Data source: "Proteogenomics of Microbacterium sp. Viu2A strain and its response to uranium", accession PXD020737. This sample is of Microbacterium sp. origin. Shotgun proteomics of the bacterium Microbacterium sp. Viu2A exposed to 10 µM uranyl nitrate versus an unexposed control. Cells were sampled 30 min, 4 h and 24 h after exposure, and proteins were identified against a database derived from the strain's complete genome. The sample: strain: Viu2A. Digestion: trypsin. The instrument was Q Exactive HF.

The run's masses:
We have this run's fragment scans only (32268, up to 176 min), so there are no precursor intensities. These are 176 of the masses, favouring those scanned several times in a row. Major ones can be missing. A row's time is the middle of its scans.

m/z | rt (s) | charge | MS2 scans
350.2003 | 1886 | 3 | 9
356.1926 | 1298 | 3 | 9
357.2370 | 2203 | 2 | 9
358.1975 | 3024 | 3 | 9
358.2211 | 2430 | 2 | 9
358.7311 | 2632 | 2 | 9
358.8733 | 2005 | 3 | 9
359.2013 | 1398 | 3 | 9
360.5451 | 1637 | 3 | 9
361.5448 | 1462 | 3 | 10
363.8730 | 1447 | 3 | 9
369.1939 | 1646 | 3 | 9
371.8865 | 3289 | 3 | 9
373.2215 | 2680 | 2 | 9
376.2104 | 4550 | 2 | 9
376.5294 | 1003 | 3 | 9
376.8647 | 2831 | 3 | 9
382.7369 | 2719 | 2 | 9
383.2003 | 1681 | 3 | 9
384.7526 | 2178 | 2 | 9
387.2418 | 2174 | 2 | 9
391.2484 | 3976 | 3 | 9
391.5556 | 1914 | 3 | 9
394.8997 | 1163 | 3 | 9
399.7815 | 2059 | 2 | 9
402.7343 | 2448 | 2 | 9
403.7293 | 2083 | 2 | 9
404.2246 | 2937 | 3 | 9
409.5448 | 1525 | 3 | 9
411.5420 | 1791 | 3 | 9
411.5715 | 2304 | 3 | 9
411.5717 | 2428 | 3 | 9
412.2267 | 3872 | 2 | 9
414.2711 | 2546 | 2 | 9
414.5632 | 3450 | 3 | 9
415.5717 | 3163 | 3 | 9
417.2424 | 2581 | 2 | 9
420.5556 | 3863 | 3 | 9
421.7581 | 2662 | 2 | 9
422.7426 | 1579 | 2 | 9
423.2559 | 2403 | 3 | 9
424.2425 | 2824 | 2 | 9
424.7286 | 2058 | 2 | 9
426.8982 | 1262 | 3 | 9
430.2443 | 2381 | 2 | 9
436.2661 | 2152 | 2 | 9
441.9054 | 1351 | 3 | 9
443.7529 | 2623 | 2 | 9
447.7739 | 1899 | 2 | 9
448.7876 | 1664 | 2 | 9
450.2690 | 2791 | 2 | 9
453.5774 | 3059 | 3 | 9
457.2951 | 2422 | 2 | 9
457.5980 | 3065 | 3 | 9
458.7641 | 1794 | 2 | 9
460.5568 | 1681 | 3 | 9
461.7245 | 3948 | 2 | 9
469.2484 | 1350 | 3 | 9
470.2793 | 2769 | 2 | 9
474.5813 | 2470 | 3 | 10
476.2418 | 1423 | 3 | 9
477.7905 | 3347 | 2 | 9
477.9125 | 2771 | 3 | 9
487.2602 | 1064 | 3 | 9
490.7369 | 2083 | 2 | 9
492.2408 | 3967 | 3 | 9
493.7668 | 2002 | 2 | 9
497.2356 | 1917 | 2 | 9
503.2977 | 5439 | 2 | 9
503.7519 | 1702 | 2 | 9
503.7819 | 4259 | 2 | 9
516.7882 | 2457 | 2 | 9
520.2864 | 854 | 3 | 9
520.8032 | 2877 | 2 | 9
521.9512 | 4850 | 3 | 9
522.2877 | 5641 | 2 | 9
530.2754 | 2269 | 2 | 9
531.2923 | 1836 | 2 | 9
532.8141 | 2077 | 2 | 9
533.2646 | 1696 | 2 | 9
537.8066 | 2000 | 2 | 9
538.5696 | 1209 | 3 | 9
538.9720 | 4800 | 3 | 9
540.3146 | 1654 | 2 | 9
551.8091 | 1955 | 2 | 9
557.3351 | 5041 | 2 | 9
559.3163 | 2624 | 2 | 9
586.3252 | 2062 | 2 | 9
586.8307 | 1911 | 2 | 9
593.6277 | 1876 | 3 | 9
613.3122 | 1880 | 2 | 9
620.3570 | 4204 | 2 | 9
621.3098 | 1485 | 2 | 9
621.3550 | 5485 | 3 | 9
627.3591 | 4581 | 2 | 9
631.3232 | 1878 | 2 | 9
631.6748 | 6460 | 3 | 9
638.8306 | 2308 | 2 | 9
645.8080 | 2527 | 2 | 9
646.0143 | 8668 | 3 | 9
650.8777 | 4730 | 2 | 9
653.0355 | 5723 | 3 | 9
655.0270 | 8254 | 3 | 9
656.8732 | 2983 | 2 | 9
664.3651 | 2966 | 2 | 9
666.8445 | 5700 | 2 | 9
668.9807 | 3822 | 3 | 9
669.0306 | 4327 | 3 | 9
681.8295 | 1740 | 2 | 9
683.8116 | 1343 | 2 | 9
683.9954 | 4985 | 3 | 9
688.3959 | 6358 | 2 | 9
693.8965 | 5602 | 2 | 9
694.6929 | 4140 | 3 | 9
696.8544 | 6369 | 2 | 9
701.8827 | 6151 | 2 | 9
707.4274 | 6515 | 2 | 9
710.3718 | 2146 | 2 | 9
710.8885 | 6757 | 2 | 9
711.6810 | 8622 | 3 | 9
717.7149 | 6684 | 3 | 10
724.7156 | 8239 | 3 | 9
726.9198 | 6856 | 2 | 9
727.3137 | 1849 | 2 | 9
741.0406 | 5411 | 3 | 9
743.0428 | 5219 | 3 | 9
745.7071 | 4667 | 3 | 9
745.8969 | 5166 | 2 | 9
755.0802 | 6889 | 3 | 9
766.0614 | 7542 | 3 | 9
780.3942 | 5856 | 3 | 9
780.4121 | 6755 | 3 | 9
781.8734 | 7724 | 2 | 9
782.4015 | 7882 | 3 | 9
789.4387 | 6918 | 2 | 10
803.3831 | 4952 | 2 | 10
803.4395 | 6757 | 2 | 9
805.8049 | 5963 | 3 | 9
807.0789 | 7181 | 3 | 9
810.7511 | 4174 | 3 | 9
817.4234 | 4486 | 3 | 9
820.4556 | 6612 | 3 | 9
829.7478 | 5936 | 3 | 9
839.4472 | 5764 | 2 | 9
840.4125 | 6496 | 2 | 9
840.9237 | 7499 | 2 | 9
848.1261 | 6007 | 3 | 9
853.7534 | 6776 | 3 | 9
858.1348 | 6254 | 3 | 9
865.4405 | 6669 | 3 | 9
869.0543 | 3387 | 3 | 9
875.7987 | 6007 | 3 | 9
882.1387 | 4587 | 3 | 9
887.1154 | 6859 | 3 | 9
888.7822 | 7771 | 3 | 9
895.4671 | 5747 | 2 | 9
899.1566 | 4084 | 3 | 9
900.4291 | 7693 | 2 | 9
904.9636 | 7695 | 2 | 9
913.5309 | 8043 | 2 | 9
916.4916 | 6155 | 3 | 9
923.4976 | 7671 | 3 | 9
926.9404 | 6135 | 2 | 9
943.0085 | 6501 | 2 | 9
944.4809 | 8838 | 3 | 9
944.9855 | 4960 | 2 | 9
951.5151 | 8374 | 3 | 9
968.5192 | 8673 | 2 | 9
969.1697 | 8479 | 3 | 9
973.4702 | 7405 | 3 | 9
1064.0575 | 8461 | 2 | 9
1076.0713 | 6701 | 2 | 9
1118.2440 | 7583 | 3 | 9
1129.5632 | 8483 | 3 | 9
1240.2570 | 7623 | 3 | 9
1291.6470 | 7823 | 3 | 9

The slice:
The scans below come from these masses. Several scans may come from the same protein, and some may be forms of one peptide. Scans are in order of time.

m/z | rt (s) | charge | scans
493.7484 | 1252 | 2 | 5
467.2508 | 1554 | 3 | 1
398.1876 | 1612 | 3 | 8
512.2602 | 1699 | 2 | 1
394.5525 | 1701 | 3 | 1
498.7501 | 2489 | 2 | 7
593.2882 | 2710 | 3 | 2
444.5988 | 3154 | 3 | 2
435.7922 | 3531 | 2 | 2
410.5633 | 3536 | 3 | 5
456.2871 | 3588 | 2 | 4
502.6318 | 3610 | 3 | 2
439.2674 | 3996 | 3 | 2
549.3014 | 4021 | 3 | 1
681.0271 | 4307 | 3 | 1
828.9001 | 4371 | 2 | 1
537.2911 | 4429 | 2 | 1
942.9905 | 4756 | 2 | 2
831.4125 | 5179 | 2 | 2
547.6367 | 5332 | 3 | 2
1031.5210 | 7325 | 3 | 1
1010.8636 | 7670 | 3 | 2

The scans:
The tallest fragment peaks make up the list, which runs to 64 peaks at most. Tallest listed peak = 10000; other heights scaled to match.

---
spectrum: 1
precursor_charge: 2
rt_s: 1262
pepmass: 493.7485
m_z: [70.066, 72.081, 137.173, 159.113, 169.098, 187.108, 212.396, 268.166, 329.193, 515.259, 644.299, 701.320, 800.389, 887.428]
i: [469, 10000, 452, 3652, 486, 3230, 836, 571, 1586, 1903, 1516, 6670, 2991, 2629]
Proposed sequence: VSVGEGEGPR
Est. probability: 99%
Source protein: Pyruvate dehydrogenase (Acetyl-transferring), homodimeric type (aceE, A0ACD4BAR4, Microbacterium maritypicum)
Explained peaks: 72.081 [imm. V] | 701.320 [y(7)] | 159.113 [a(2)] | 187.108 [b(2)] | 800.389 [y(8)] | 887.428 [y(9)] | 515.259 [y(5)] | 329.193 [y(3)] | 644.299 [y(6)] | 268.166 [b(3)-H2O] | 169.098 [b(2)-H2O] | 70.066 [imm. P]

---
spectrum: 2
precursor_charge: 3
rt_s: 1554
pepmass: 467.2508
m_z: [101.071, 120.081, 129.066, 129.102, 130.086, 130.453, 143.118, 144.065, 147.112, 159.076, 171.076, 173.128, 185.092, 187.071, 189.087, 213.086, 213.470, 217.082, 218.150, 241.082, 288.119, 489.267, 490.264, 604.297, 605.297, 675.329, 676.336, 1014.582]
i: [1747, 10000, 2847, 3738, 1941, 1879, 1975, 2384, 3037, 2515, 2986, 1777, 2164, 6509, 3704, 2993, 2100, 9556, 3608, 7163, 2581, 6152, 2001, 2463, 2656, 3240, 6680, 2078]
Proposed sequence: no reliable match

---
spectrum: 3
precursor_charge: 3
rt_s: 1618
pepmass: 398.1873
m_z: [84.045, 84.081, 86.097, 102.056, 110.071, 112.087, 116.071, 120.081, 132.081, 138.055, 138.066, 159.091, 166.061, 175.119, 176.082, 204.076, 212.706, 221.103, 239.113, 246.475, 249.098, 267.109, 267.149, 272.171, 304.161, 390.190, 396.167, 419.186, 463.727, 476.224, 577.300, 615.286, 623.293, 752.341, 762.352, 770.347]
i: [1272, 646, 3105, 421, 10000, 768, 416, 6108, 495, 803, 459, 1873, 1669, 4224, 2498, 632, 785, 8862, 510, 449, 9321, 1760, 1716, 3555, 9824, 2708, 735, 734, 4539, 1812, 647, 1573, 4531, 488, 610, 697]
Proposed sequence: EHFFGRDER
Est. probability: 99%
Source protein: Pyruvate dehydrogenase (Acetyl-transferring), homodimeric type (aceE, A0ACD4BAR4, Microbacterium maritypicum)
Explained peaks: 110.071 [imm. H] | 304.161 [y(2)] | 249.098 [b(2)-H2O] | 120.081 [imm. F] | 463.727 [y(7)++] | 175.119 [y(1)] | 390.190 [y(6)++] | 476.224 [internal-FGRD] | 267.109 [b(2)] | 615.286 [y(5)-NH3] | 84.045 [imm. E-H2O] | 112.087 [imm. R-NH3] | 396.167 [b(3)-H2O] | 419.186 [y(3)] | 762.352 [y(6)-NH3] | 239.113 [a(2)] | 102.056 [a(1)]

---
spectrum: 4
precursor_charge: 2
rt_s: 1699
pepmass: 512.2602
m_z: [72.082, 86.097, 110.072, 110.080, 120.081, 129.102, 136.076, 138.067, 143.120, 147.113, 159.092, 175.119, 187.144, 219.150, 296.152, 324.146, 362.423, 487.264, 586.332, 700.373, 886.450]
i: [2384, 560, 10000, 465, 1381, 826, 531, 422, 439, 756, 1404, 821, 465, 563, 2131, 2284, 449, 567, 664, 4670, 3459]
Proposed sequence: HWNVGPGTR
Est. probability: 99%
Source protein: NAD(P)-dependent alcohol dehydrogenase (NMQ05_02430, A0ACD4B7N1, Microbacterium maritypicum)
Explained peaks: 110.072 [imm. H] | 700.373 [y(7)] | 886.450 [y(8)] | 72.082 [imm. V] | 324.146 [b(2)] | 296.152 [a(2)] | 159.092 [imm. W] | 175.119 [y(1)] | 586.332 [y(6)] | 487.264 [y(5)]

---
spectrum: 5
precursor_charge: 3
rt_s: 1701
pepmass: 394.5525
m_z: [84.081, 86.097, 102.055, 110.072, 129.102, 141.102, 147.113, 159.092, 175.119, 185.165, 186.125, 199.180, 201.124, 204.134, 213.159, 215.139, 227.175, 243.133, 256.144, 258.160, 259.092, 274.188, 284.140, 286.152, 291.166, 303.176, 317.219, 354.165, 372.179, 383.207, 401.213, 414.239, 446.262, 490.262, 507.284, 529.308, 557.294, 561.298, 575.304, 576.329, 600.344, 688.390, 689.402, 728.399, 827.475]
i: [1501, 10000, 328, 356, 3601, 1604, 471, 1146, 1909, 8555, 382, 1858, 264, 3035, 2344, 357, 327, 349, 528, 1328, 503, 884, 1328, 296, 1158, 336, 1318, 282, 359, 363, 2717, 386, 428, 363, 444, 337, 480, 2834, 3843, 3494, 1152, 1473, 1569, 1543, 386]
Proposed sequence: APWVQAKPER
Est. probability: 99%
Source protein: a variant or close relative of Putative beta-ketoadipyl-CoA thiolase (MLI01_12680, A0A4Y4B8Z9, Microbacterium maritypicum)
Explained peaks: 401.213 [y(3)] | 175.119 [y(1)] | 141.102 [a(2)] | 728.399 [y(6)] | 84.081 [imm. K-NH3] | 600.344 [y(5)] | 159.092 [imm. W] | 507.284 [y(8)++] | 827.475 [y(7)] | 414.239 [y(7)++] | 529.308 [y(4)] | 102.055 [imm. E] | 286.152 [y(2)-H2O]

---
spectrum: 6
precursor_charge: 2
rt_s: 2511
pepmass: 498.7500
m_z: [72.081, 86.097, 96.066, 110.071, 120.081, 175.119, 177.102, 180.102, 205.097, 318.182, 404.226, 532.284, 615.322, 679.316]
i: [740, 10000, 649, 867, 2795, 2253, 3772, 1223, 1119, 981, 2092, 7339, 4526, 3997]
Proposed sequence: GFIM(+15.99)GATAGR
Est. probability: 99%
Source protein: Pyruvate dehydrogenase (Acetyl-transferring), homodimeric type (aceE, A0ACD4BAR4, Microbacterium maritypicum)
Explained peaks: 86.097 [imm. L/I] | 532.284 [y(6)] | 615.322 [y(7)-CH4SO] | 679.316 [y(7)] | 177.102 [a(2)] | 120.081 [imm. F] | 175.119 [y(1)] | 404.226 [y(4)] | 205.097 [b(2)] | 318.182 [b(3)]

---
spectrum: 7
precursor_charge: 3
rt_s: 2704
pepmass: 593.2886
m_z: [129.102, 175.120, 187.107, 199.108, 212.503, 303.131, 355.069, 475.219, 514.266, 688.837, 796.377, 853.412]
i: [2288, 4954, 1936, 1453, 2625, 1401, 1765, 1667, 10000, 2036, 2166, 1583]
Proposed sequence: VSSQSFDPALRDGAGDR
Est. probability: 90%
Source protein: WYL domain-containing protein (F6W70_08145, A0AAD3X508, Microbacterium maritypicum)
Explained peaks: 514.266 [y(10)++] | 175.120 [y(1)] | 796.377 [y(15)++] | 688.837 [y(13)++] | 187.107 [b(2)] | 475.219 [y(5)] | 303.131 [internal-SSQ]

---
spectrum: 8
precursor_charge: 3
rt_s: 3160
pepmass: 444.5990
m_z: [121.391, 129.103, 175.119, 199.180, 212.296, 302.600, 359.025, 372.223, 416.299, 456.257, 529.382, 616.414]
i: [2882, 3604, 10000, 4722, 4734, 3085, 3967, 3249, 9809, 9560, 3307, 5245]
Proposed sequence: GREIM(+15.99)LSLLKR
Est. probability: 99%
Source protein: Pyruvate dehydrogenase (Acetyl-transferring), homodimeric type (aceE, A0ACD4BAR4, Microbacterium maritypicum)
Explained peaks: 175.119 [y(1)] | 416.299 [y(3)] | 456.257 [b(4)] | 616.414 [y(5)] | 529.382 [y(4)]

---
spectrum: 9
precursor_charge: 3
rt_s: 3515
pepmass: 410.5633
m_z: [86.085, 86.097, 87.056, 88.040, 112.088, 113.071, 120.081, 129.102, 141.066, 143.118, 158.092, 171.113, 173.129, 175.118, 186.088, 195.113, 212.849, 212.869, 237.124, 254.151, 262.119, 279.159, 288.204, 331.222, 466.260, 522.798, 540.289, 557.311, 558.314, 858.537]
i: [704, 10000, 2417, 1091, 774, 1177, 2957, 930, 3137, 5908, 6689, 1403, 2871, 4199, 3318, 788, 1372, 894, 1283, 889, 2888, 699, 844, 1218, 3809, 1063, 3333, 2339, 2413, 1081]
Proposed sequence: NALGGFLPERR
Est. probability: 99%
Source protein: Pyruvate dehydrogenase (Acetyl-transferring), homodimeric type (aceE, A0ACD4BAR4, Microbacterium maritypicum)
Explained peaks: 86.097 [imm. L/I] | 158.092 [a(2)] | 143.118 [internal-LG-CO] | 175.118 [y(1)] | 466.260 [y(8)++] | 540.289 [y(4)-NH3] | 186.088 [b(2)] | 120.081 [imm. F] | 262.119 [internal-GGF] | 87.056 [a(1)] | 558.314 [y(10)++] | 557.311 [y(4)] | 171.113 [internal-LG] | 331.222 [y(2)] | 522.798 [y(9)++] | 112.088 [imm. R-NH3] | 279.159 [y(4)++]

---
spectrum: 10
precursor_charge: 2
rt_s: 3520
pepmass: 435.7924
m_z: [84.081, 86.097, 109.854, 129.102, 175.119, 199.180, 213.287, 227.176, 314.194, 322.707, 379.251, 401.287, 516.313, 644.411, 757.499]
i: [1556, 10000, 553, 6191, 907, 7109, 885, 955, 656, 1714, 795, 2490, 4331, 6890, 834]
Proposed sequence: LLKDLLR
Est. probability: 99%
Source protein: Pyruvate dehydrogenase (Acetyl-transferring), homodimeric type (aceE, A0ACD4BAR4, Microbacterium maritypicum)
Explained peaks: 86.097 [imm. L/I] | 199.180 [a(2)] | 644.411 [y(5)] | 516.313 [y(4)] | 401.287 [y(3)] | 322.707 [y(5)++] | 84.081 [imm. K-NH3] | 227.176 [b(2)] | 175.119 [y(1)] | 757.499 [y(6)] | 379.251 [y(6)++] | 314.194 [y(5)-NH3++]

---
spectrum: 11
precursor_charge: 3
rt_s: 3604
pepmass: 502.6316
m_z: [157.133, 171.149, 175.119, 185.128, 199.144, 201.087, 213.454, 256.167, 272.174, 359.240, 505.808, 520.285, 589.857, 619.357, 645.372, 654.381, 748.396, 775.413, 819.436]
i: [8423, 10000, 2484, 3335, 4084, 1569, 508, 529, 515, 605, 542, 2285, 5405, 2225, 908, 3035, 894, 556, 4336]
Proposed sequence: VVEPAPLRDAVIAR
Est. probability: 90%
Source protein: WYL domain-containing protein (F6W70_08145, A0AAD3X508, Microbacterium maritypicum)
Explained peaks: 171.149 [a(2)] | 589.857 [y(11)++] | 199.144 [b(2)] | 654.381 [y(12)++] | 175.119 [y(1)] | 645.372 [y(12)-H2O++] | 359.240 [y(3)] | 505.808 [y(9)++]
Further peaks fit a co-eluting peptide: AIAEVFTPR/2 at m/z 502.28, with 185.128 [b(2)] | 256.167 [b(3)] | 272.174 [y(2)] | 520.285 [y(4)] | 619.357 [y(5)] | 748.396 [y(6)] | 819.436 [y(7)]

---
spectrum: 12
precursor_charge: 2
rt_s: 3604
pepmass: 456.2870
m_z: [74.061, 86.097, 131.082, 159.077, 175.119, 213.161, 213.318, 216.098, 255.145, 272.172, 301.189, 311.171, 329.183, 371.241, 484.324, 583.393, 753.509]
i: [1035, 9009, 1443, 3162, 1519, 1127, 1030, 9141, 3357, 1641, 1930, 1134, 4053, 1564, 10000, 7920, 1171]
Proposed sequence: TGGLVLVPR
Est. probability: 99%
Source protein: Class I SAM-dependent methyltransferase (PWF71_10995, A0AAJ5SHE0, Microbacterium maritypicum)
Explained peaks: 484.324 [y(4)] | 216.098 [b(3)] | 86.097 [imm. L/I] | 583.393 [y(5)] | 329.183 [b(4)] | 255.145 [y(2)-NH3] | 159.077 [b(2)] | 301.189 [a(4)] | 272.172 [y(2)] | 371.241 [y(3)] | 175.119 [y(1)] | 131.082 [a(2)] | 311.171 [b(4)-H2O] | 213.161 [internal-LV] | 74.061 [a(1)]

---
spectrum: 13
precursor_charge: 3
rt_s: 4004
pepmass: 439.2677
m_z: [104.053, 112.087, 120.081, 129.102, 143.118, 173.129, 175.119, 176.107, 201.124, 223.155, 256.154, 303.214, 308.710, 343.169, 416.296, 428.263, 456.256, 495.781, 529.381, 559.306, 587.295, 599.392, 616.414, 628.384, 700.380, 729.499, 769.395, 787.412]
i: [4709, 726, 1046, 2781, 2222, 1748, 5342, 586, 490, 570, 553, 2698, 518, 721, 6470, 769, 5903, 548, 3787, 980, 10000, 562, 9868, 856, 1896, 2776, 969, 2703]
Relative to scan 8, this peptide measures about 15.99 Da lighter. Recurring here: scan 8's b(4), y(1), y(3), y(4) and y(5).
Proposed sequence: GREIMLSLLKR
Est. probability: 99%
Source protein: Pyruvate dehydrogenase (Acetyl-transferring), homodimeric type (aceE, A0ACD4BAR4, Microbacterium maritypicum)
Explained peaks: 587.295 [b(5)] | 616.414 [y(5)] | 416.296 [y(3)] | 456.256 [b(4)] | 175.119 [y(1)] | 104.053 [imm. M] | 529.381 [y(4)] | 729.499 [y(6)] | 787.412 [b(7)] | 303.214 [y(2)] | 700.380 [b(6)] | 173.129 [internal-LS-CO] | 559.306 [a(5)] | 769.395 [b(7)-H2O] | 428.263 [a(4)] | 112.087 [imm. R-NH3] | 343.169 [b(3)] | 599.392 [y(5)-NH3] | 308.710 [y(5)++] | 201.124 [internal-LS]

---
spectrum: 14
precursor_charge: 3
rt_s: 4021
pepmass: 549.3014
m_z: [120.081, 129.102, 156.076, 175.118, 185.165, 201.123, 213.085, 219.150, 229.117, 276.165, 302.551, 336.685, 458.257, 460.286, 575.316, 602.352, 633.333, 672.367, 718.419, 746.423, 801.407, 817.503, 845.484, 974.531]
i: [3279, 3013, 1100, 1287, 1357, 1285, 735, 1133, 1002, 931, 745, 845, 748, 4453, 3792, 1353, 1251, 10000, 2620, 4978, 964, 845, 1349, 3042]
Proposed sequence: FLRESIVEPDAITR
Est. probability: 99%
Source protein: Class I SAM-dependent methyltransferase (PWF71_10995, A0AAJ5SHE0, Microbacterium maritypicum)
Explained peaks: 672.367 [y(6)] | 746.423 [b(6)] | 460.286 [y(4)] | 575.316 [y(5)] | 120.081 [imm. F] | 974.531 [b(8)] | 718.419 [a(6)] | 845.484 [b(7)] | 175.118 [y(1)] | 201.123 [internal-SI] | 633.333 [b(5)] | 229.117 [internal-VE] | 801.407 [y(7)] | 276.165 [y(2)] | 336.685 [y(6)++] | 213.085 [internal-PD]

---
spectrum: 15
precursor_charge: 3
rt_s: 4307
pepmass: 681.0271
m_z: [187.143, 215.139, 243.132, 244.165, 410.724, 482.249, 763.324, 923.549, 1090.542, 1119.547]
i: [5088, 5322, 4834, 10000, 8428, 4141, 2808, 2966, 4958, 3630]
Proposed sequence: RSTHVGLSLPDDTAYALPK
Est. probability: 60%
Alternative assignments: other, probability 40%
Source protein: Pyruvate dehydrogenase (Acetyl-transferring), homodimeric type (aceE, A0ACD4BAR4, Microbacterium maritypicum), if the peptide is right
Explained peaks: 244.165 [y(2)] | 410.724 [b(8)-H2O++] | 1090.542 [y(10)] | 482.249 [b(4)]

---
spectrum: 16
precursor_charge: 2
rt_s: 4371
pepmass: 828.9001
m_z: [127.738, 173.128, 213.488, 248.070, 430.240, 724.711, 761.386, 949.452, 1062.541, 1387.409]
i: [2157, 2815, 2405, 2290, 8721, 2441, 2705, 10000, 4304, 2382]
Proposed sequence: SISC(+57.02)FLSTTTEPGTR
Est. probability: 90%
Source protein: 5-formyltetrahydrofolate cyclo-ligase (NMQ05_13395, A0ACD4B3L1, Microbacterium maritypicum)
Explained peaks: 949.452 [y(9)] | 430.240 [y(4)] | 1062.541 [y(10)] | 173.128 [a(2)] | 761.386 [y(7)] | 248.070 [internal-SC(+57.02)]

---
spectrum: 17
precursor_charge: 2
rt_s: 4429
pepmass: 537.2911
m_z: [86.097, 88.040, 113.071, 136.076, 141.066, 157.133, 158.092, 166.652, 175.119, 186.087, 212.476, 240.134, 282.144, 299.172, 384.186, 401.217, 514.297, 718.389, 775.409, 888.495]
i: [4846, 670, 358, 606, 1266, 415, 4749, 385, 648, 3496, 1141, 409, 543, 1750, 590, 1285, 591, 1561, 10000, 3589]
Compared with scan 9, this peptide measures about 156.10 Da lighter. Recurring here: that scan's b(2) and y(1). Shifted by that mass: scan 9's y(4) to 401.217 (y(3) here).
Proposed sequence: NALGGFLPER
Est. probability: 99%
Source protein: Pyruvate dehydrogenase (Acetyl-transferring), homodimeric type (aceE, A0ACD4BAR4, Microbacterium maritypicum)
Explained peaks: 775.409 [y(7)] | 86.097 [imm. L/I] | 158.092 [a(2)] | 888.495 [y(8)] | 186.087 [b(2)] | 299.172 [b(3)] | 718.389 [y(6)] | 401.217 [y(3)] | 175.119 [y(1)] | 514.297 [y(4)] | 384.186 [y(3)-NH3] | 282.144 [b(3)-NH3]

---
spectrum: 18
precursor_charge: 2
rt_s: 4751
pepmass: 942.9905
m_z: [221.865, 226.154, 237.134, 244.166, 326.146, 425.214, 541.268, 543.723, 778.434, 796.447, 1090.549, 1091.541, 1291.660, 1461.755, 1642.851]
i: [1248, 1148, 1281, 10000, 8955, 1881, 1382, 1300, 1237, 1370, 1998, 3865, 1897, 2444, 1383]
Proposed sequence: STHVGLSLPDDTAYALPK
Est. probability: 60%
Alternative assignments: other, probability 40%
Source protein: Pyruvate dehydrogenase (Acetyl-transferring), homodimeric type (aceE, A0ACD4BAR4, Microbacterium maritypicum), if the peptide is right
Explained peaks: 244.166 [y(2)] | 326.146 [b(3)] | 1090.549 [y(10)] | 425.214 [b(4)] | 237.134 [internal-HV] | 226.154 [y(2)-H2O]

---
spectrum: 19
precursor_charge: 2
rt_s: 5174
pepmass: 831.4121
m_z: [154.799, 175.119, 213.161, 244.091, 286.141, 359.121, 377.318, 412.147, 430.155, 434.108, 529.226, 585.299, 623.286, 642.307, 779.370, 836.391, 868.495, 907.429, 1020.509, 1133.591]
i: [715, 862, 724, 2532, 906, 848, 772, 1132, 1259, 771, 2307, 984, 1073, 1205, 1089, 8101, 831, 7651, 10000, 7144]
Proposed sequence: AGDADVILAGGVESMTR
Est. probability: 99%
Source protein: Putative beta-ketoadipyl-CoA thiolase (MLI01_12680, A0A4Y4B8Z9, Microbacterium maritypicum)
Explained peaks: 1020.509 [y(10)] | 836.391 [y(8)] | 907.429 [y(9)] | 1133.591 [y(11)] | 244.091 [b(3)] | 529.226 [b(6)] | 430.155 [b(5)] | 642.307 [b(7)] | 412.147 [b(5)-H2O] | 779.370 [y(7)] | 623.286 [y(5)] | 286.141 [internal-ADV] | 175.119 [y(1)] | 359.121 [internal-GDAD] | 213.161 [internal-VI]

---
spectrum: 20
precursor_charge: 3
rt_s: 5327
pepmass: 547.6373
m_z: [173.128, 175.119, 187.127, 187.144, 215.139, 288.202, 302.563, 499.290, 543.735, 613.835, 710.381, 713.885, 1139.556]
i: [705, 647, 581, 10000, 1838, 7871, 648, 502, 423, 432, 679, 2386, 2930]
Proposed sequence: TLSLNDLPLRDDLR
Est. probability: 90%
Source protein: Histidinol-phosphate transaminase (NMQ05_06555, A0ACD4B9I5, Microbacterium maritypicum)
Explained peaks: 187.144 [a(2)] | 288.202 [y(2)] | 713.885 [y(12)++] | 215.139 [b(2)] | 710.381 [internal-PLRDDL] | 175.119 [y(1)] | 499.290 [y(8)++]

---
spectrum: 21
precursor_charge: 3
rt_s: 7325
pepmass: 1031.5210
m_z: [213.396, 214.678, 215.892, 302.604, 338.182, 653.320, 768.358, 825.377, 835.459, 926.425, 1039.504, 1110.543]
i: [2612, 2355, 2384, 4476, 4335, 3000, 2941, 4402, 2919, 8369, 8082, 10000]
Proposed sequence: GIALHELTPTTGSLEDAYLALTGDSVEYR
Est. probability: 90%
Source protein: ABC transporter ATP-binding protein (NMQ05_13590, A0ACD4B3V4, Microbacterium maritypicum)
Explained peaks: 1110.543 [y(10)] | 926.425 [y(8)] | 1039.504 [y(9)] | 825.377 [y(7)] | 338.182 [y(2)] | 653.320 [y(5)] | 768.358 [y(6)] | 835.459 [b(8)]

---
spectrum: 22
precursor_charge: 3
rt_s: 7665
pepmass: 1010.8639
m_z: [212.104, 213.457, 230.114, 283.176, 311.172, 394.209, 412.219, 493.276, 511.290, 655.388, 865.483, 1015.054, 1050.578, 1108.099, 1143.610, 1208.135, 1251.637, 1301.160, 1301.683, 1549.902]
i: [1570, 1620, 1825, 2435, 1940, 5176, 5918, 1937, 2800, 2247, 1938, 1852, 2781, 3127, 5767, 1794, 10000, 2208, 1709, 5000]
Proposed sequence: SLAGTVSEADAALDLDLLSTRFEGPALAAR
Est. probability: 90%
Source protein: Glycosyl transferase (F6W70_07770, A0AAD4A058, Microbacterium maritypicum)
Explained peaks: 1251.637 [y(24)++] | 412.219 [b(5)-H2O] | 1143.610 [y(22)++] | 1108.099 [y(21)++] | 511.290 [b(6)-H2O] | 1050.578 [y(20)++] | 655.388 [y(7)] | 1301.160 [b(26)++] | 311.172 [b(4)-H2O] | 865.483 [y(16)++] | 1015.054 [y(19)++] | 230.114 [internal-AGT] | 1208.135 [y(23)++] | 212.104 [internal-AGT-H2O]

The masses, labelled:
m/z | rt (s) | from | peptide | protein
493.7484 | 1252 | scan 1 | VSVGEGEGPR | aceE
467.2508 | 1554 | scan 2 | unassigned | -
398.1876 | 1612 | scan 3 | EHFFGRDER | aceE
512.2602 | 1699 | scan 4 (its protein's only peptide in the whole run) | HWNVGPGTR | NAD(P)-dependent alcohol dehydrogenase (A0ACD4B7N1) (rests on one peptide)
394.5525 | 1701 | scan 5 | APWVQAKPER | a variant or close relative of Putative beta-ketoadipyl-CoA thiolase (A0A4Y4B8Z9)
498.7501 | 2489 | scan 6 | GFIM(+15.99)GATAGR | aceE
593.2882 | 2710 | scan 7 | VSSQSFDPALRDGAGDR | WYL domain-containing protein (A0AAD3X508)
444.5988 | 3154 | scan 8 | GREIM(+15.99)LSLLKR | aceE
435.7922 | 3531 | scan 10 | LLKDLLR | aceE
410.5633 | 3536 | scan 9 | NALGGFLPERR | aceE
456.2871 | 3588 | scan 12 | TGGLVLVPR | Class I SAM-dependent methyltransferase (A0AAJ5SHE0)
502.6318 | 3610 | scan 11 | VVEPAPLRDAVIAR | WYL domain-containing protein (A0AAD3X508)
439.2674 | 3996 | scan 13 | GREIMLSLLKR | aceE
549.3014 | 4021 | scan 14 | FLRESIVEPDAITR | Class I SAM-dependent methyltransferase (A0AAJ5SHE0)
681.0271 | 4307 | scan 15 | RSTHVGLSLPDDTAYALPK (uncertain) | aceE, if the peptide is right
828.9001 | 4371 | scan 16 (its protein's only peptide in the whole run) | SISC(+57.02)FLSTTTEPGTR | 5-formyltetrahydrofolate cyclo-ligase (A0ACD4B3L1) (rests on one peptide)
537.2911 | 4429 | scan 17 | NALGGFLPER | aceE
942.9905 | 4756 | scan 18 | STHVGLSLPDDTAYALPK (uncertain) | aceE, if the peptide is right
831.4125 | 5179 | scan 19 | AGDADVILAGGVESMTR | Putative beta-ketoadipyl-CoA thiolase (A0A4Y4B8Z9)
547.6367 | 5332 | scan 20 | TLSLNDLPLRDDLR | Histidinol-phosphate transaminase (A0ACD4B9I5)
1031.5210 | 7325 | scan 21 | GIALHELTPTTGSLEDAYLALTGDSVEYR | ABC transporter ATP-binding protein (A0ACD4B3V4)
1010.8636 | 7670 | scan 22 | SLAGTVSEADAALDLDLLSTRFEGPALAAR | Glycosyl transferase (A0AAD4A058)

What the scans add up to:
- Scans 1, 3, 6, 8, 9, 10, 13 and 17: 7 peptides of Pyruvate dehydrogenase (Acetyl-transferring), homodimeric type (aceE, A0ACD4BAR4, Microbacterium maritypicum). These scans cover residues 40-50, 344-352, 469-479, 514-520, 634-643 and 732-741 of its 908 residues. Scans 15 and 18 may belong here too.
- Scans 5 and 19: 2 peptides of Putative beta-ketoadipyl-CoA thiolase (MLI01_12680, A0A4Y4B8Z9, Microbacterium maritypicum) or of its close relatives.
- Scans 7 and 11: 2 peptides of WYL domain-containing protein (F6W70_08145, A0AAD3X508, Microbacterium maritypicum). These scans cover residues 224-240 and 302-315 of its 330 residues.
- Scans 12 and 14: 2 peptides of Class I SAM-dependent methyltransferase (PWF71_10995, A0AAJ5SHE0, Microbacterium maritypicum). These scans cover residues 10-23 and 150-158 of its 212 residues.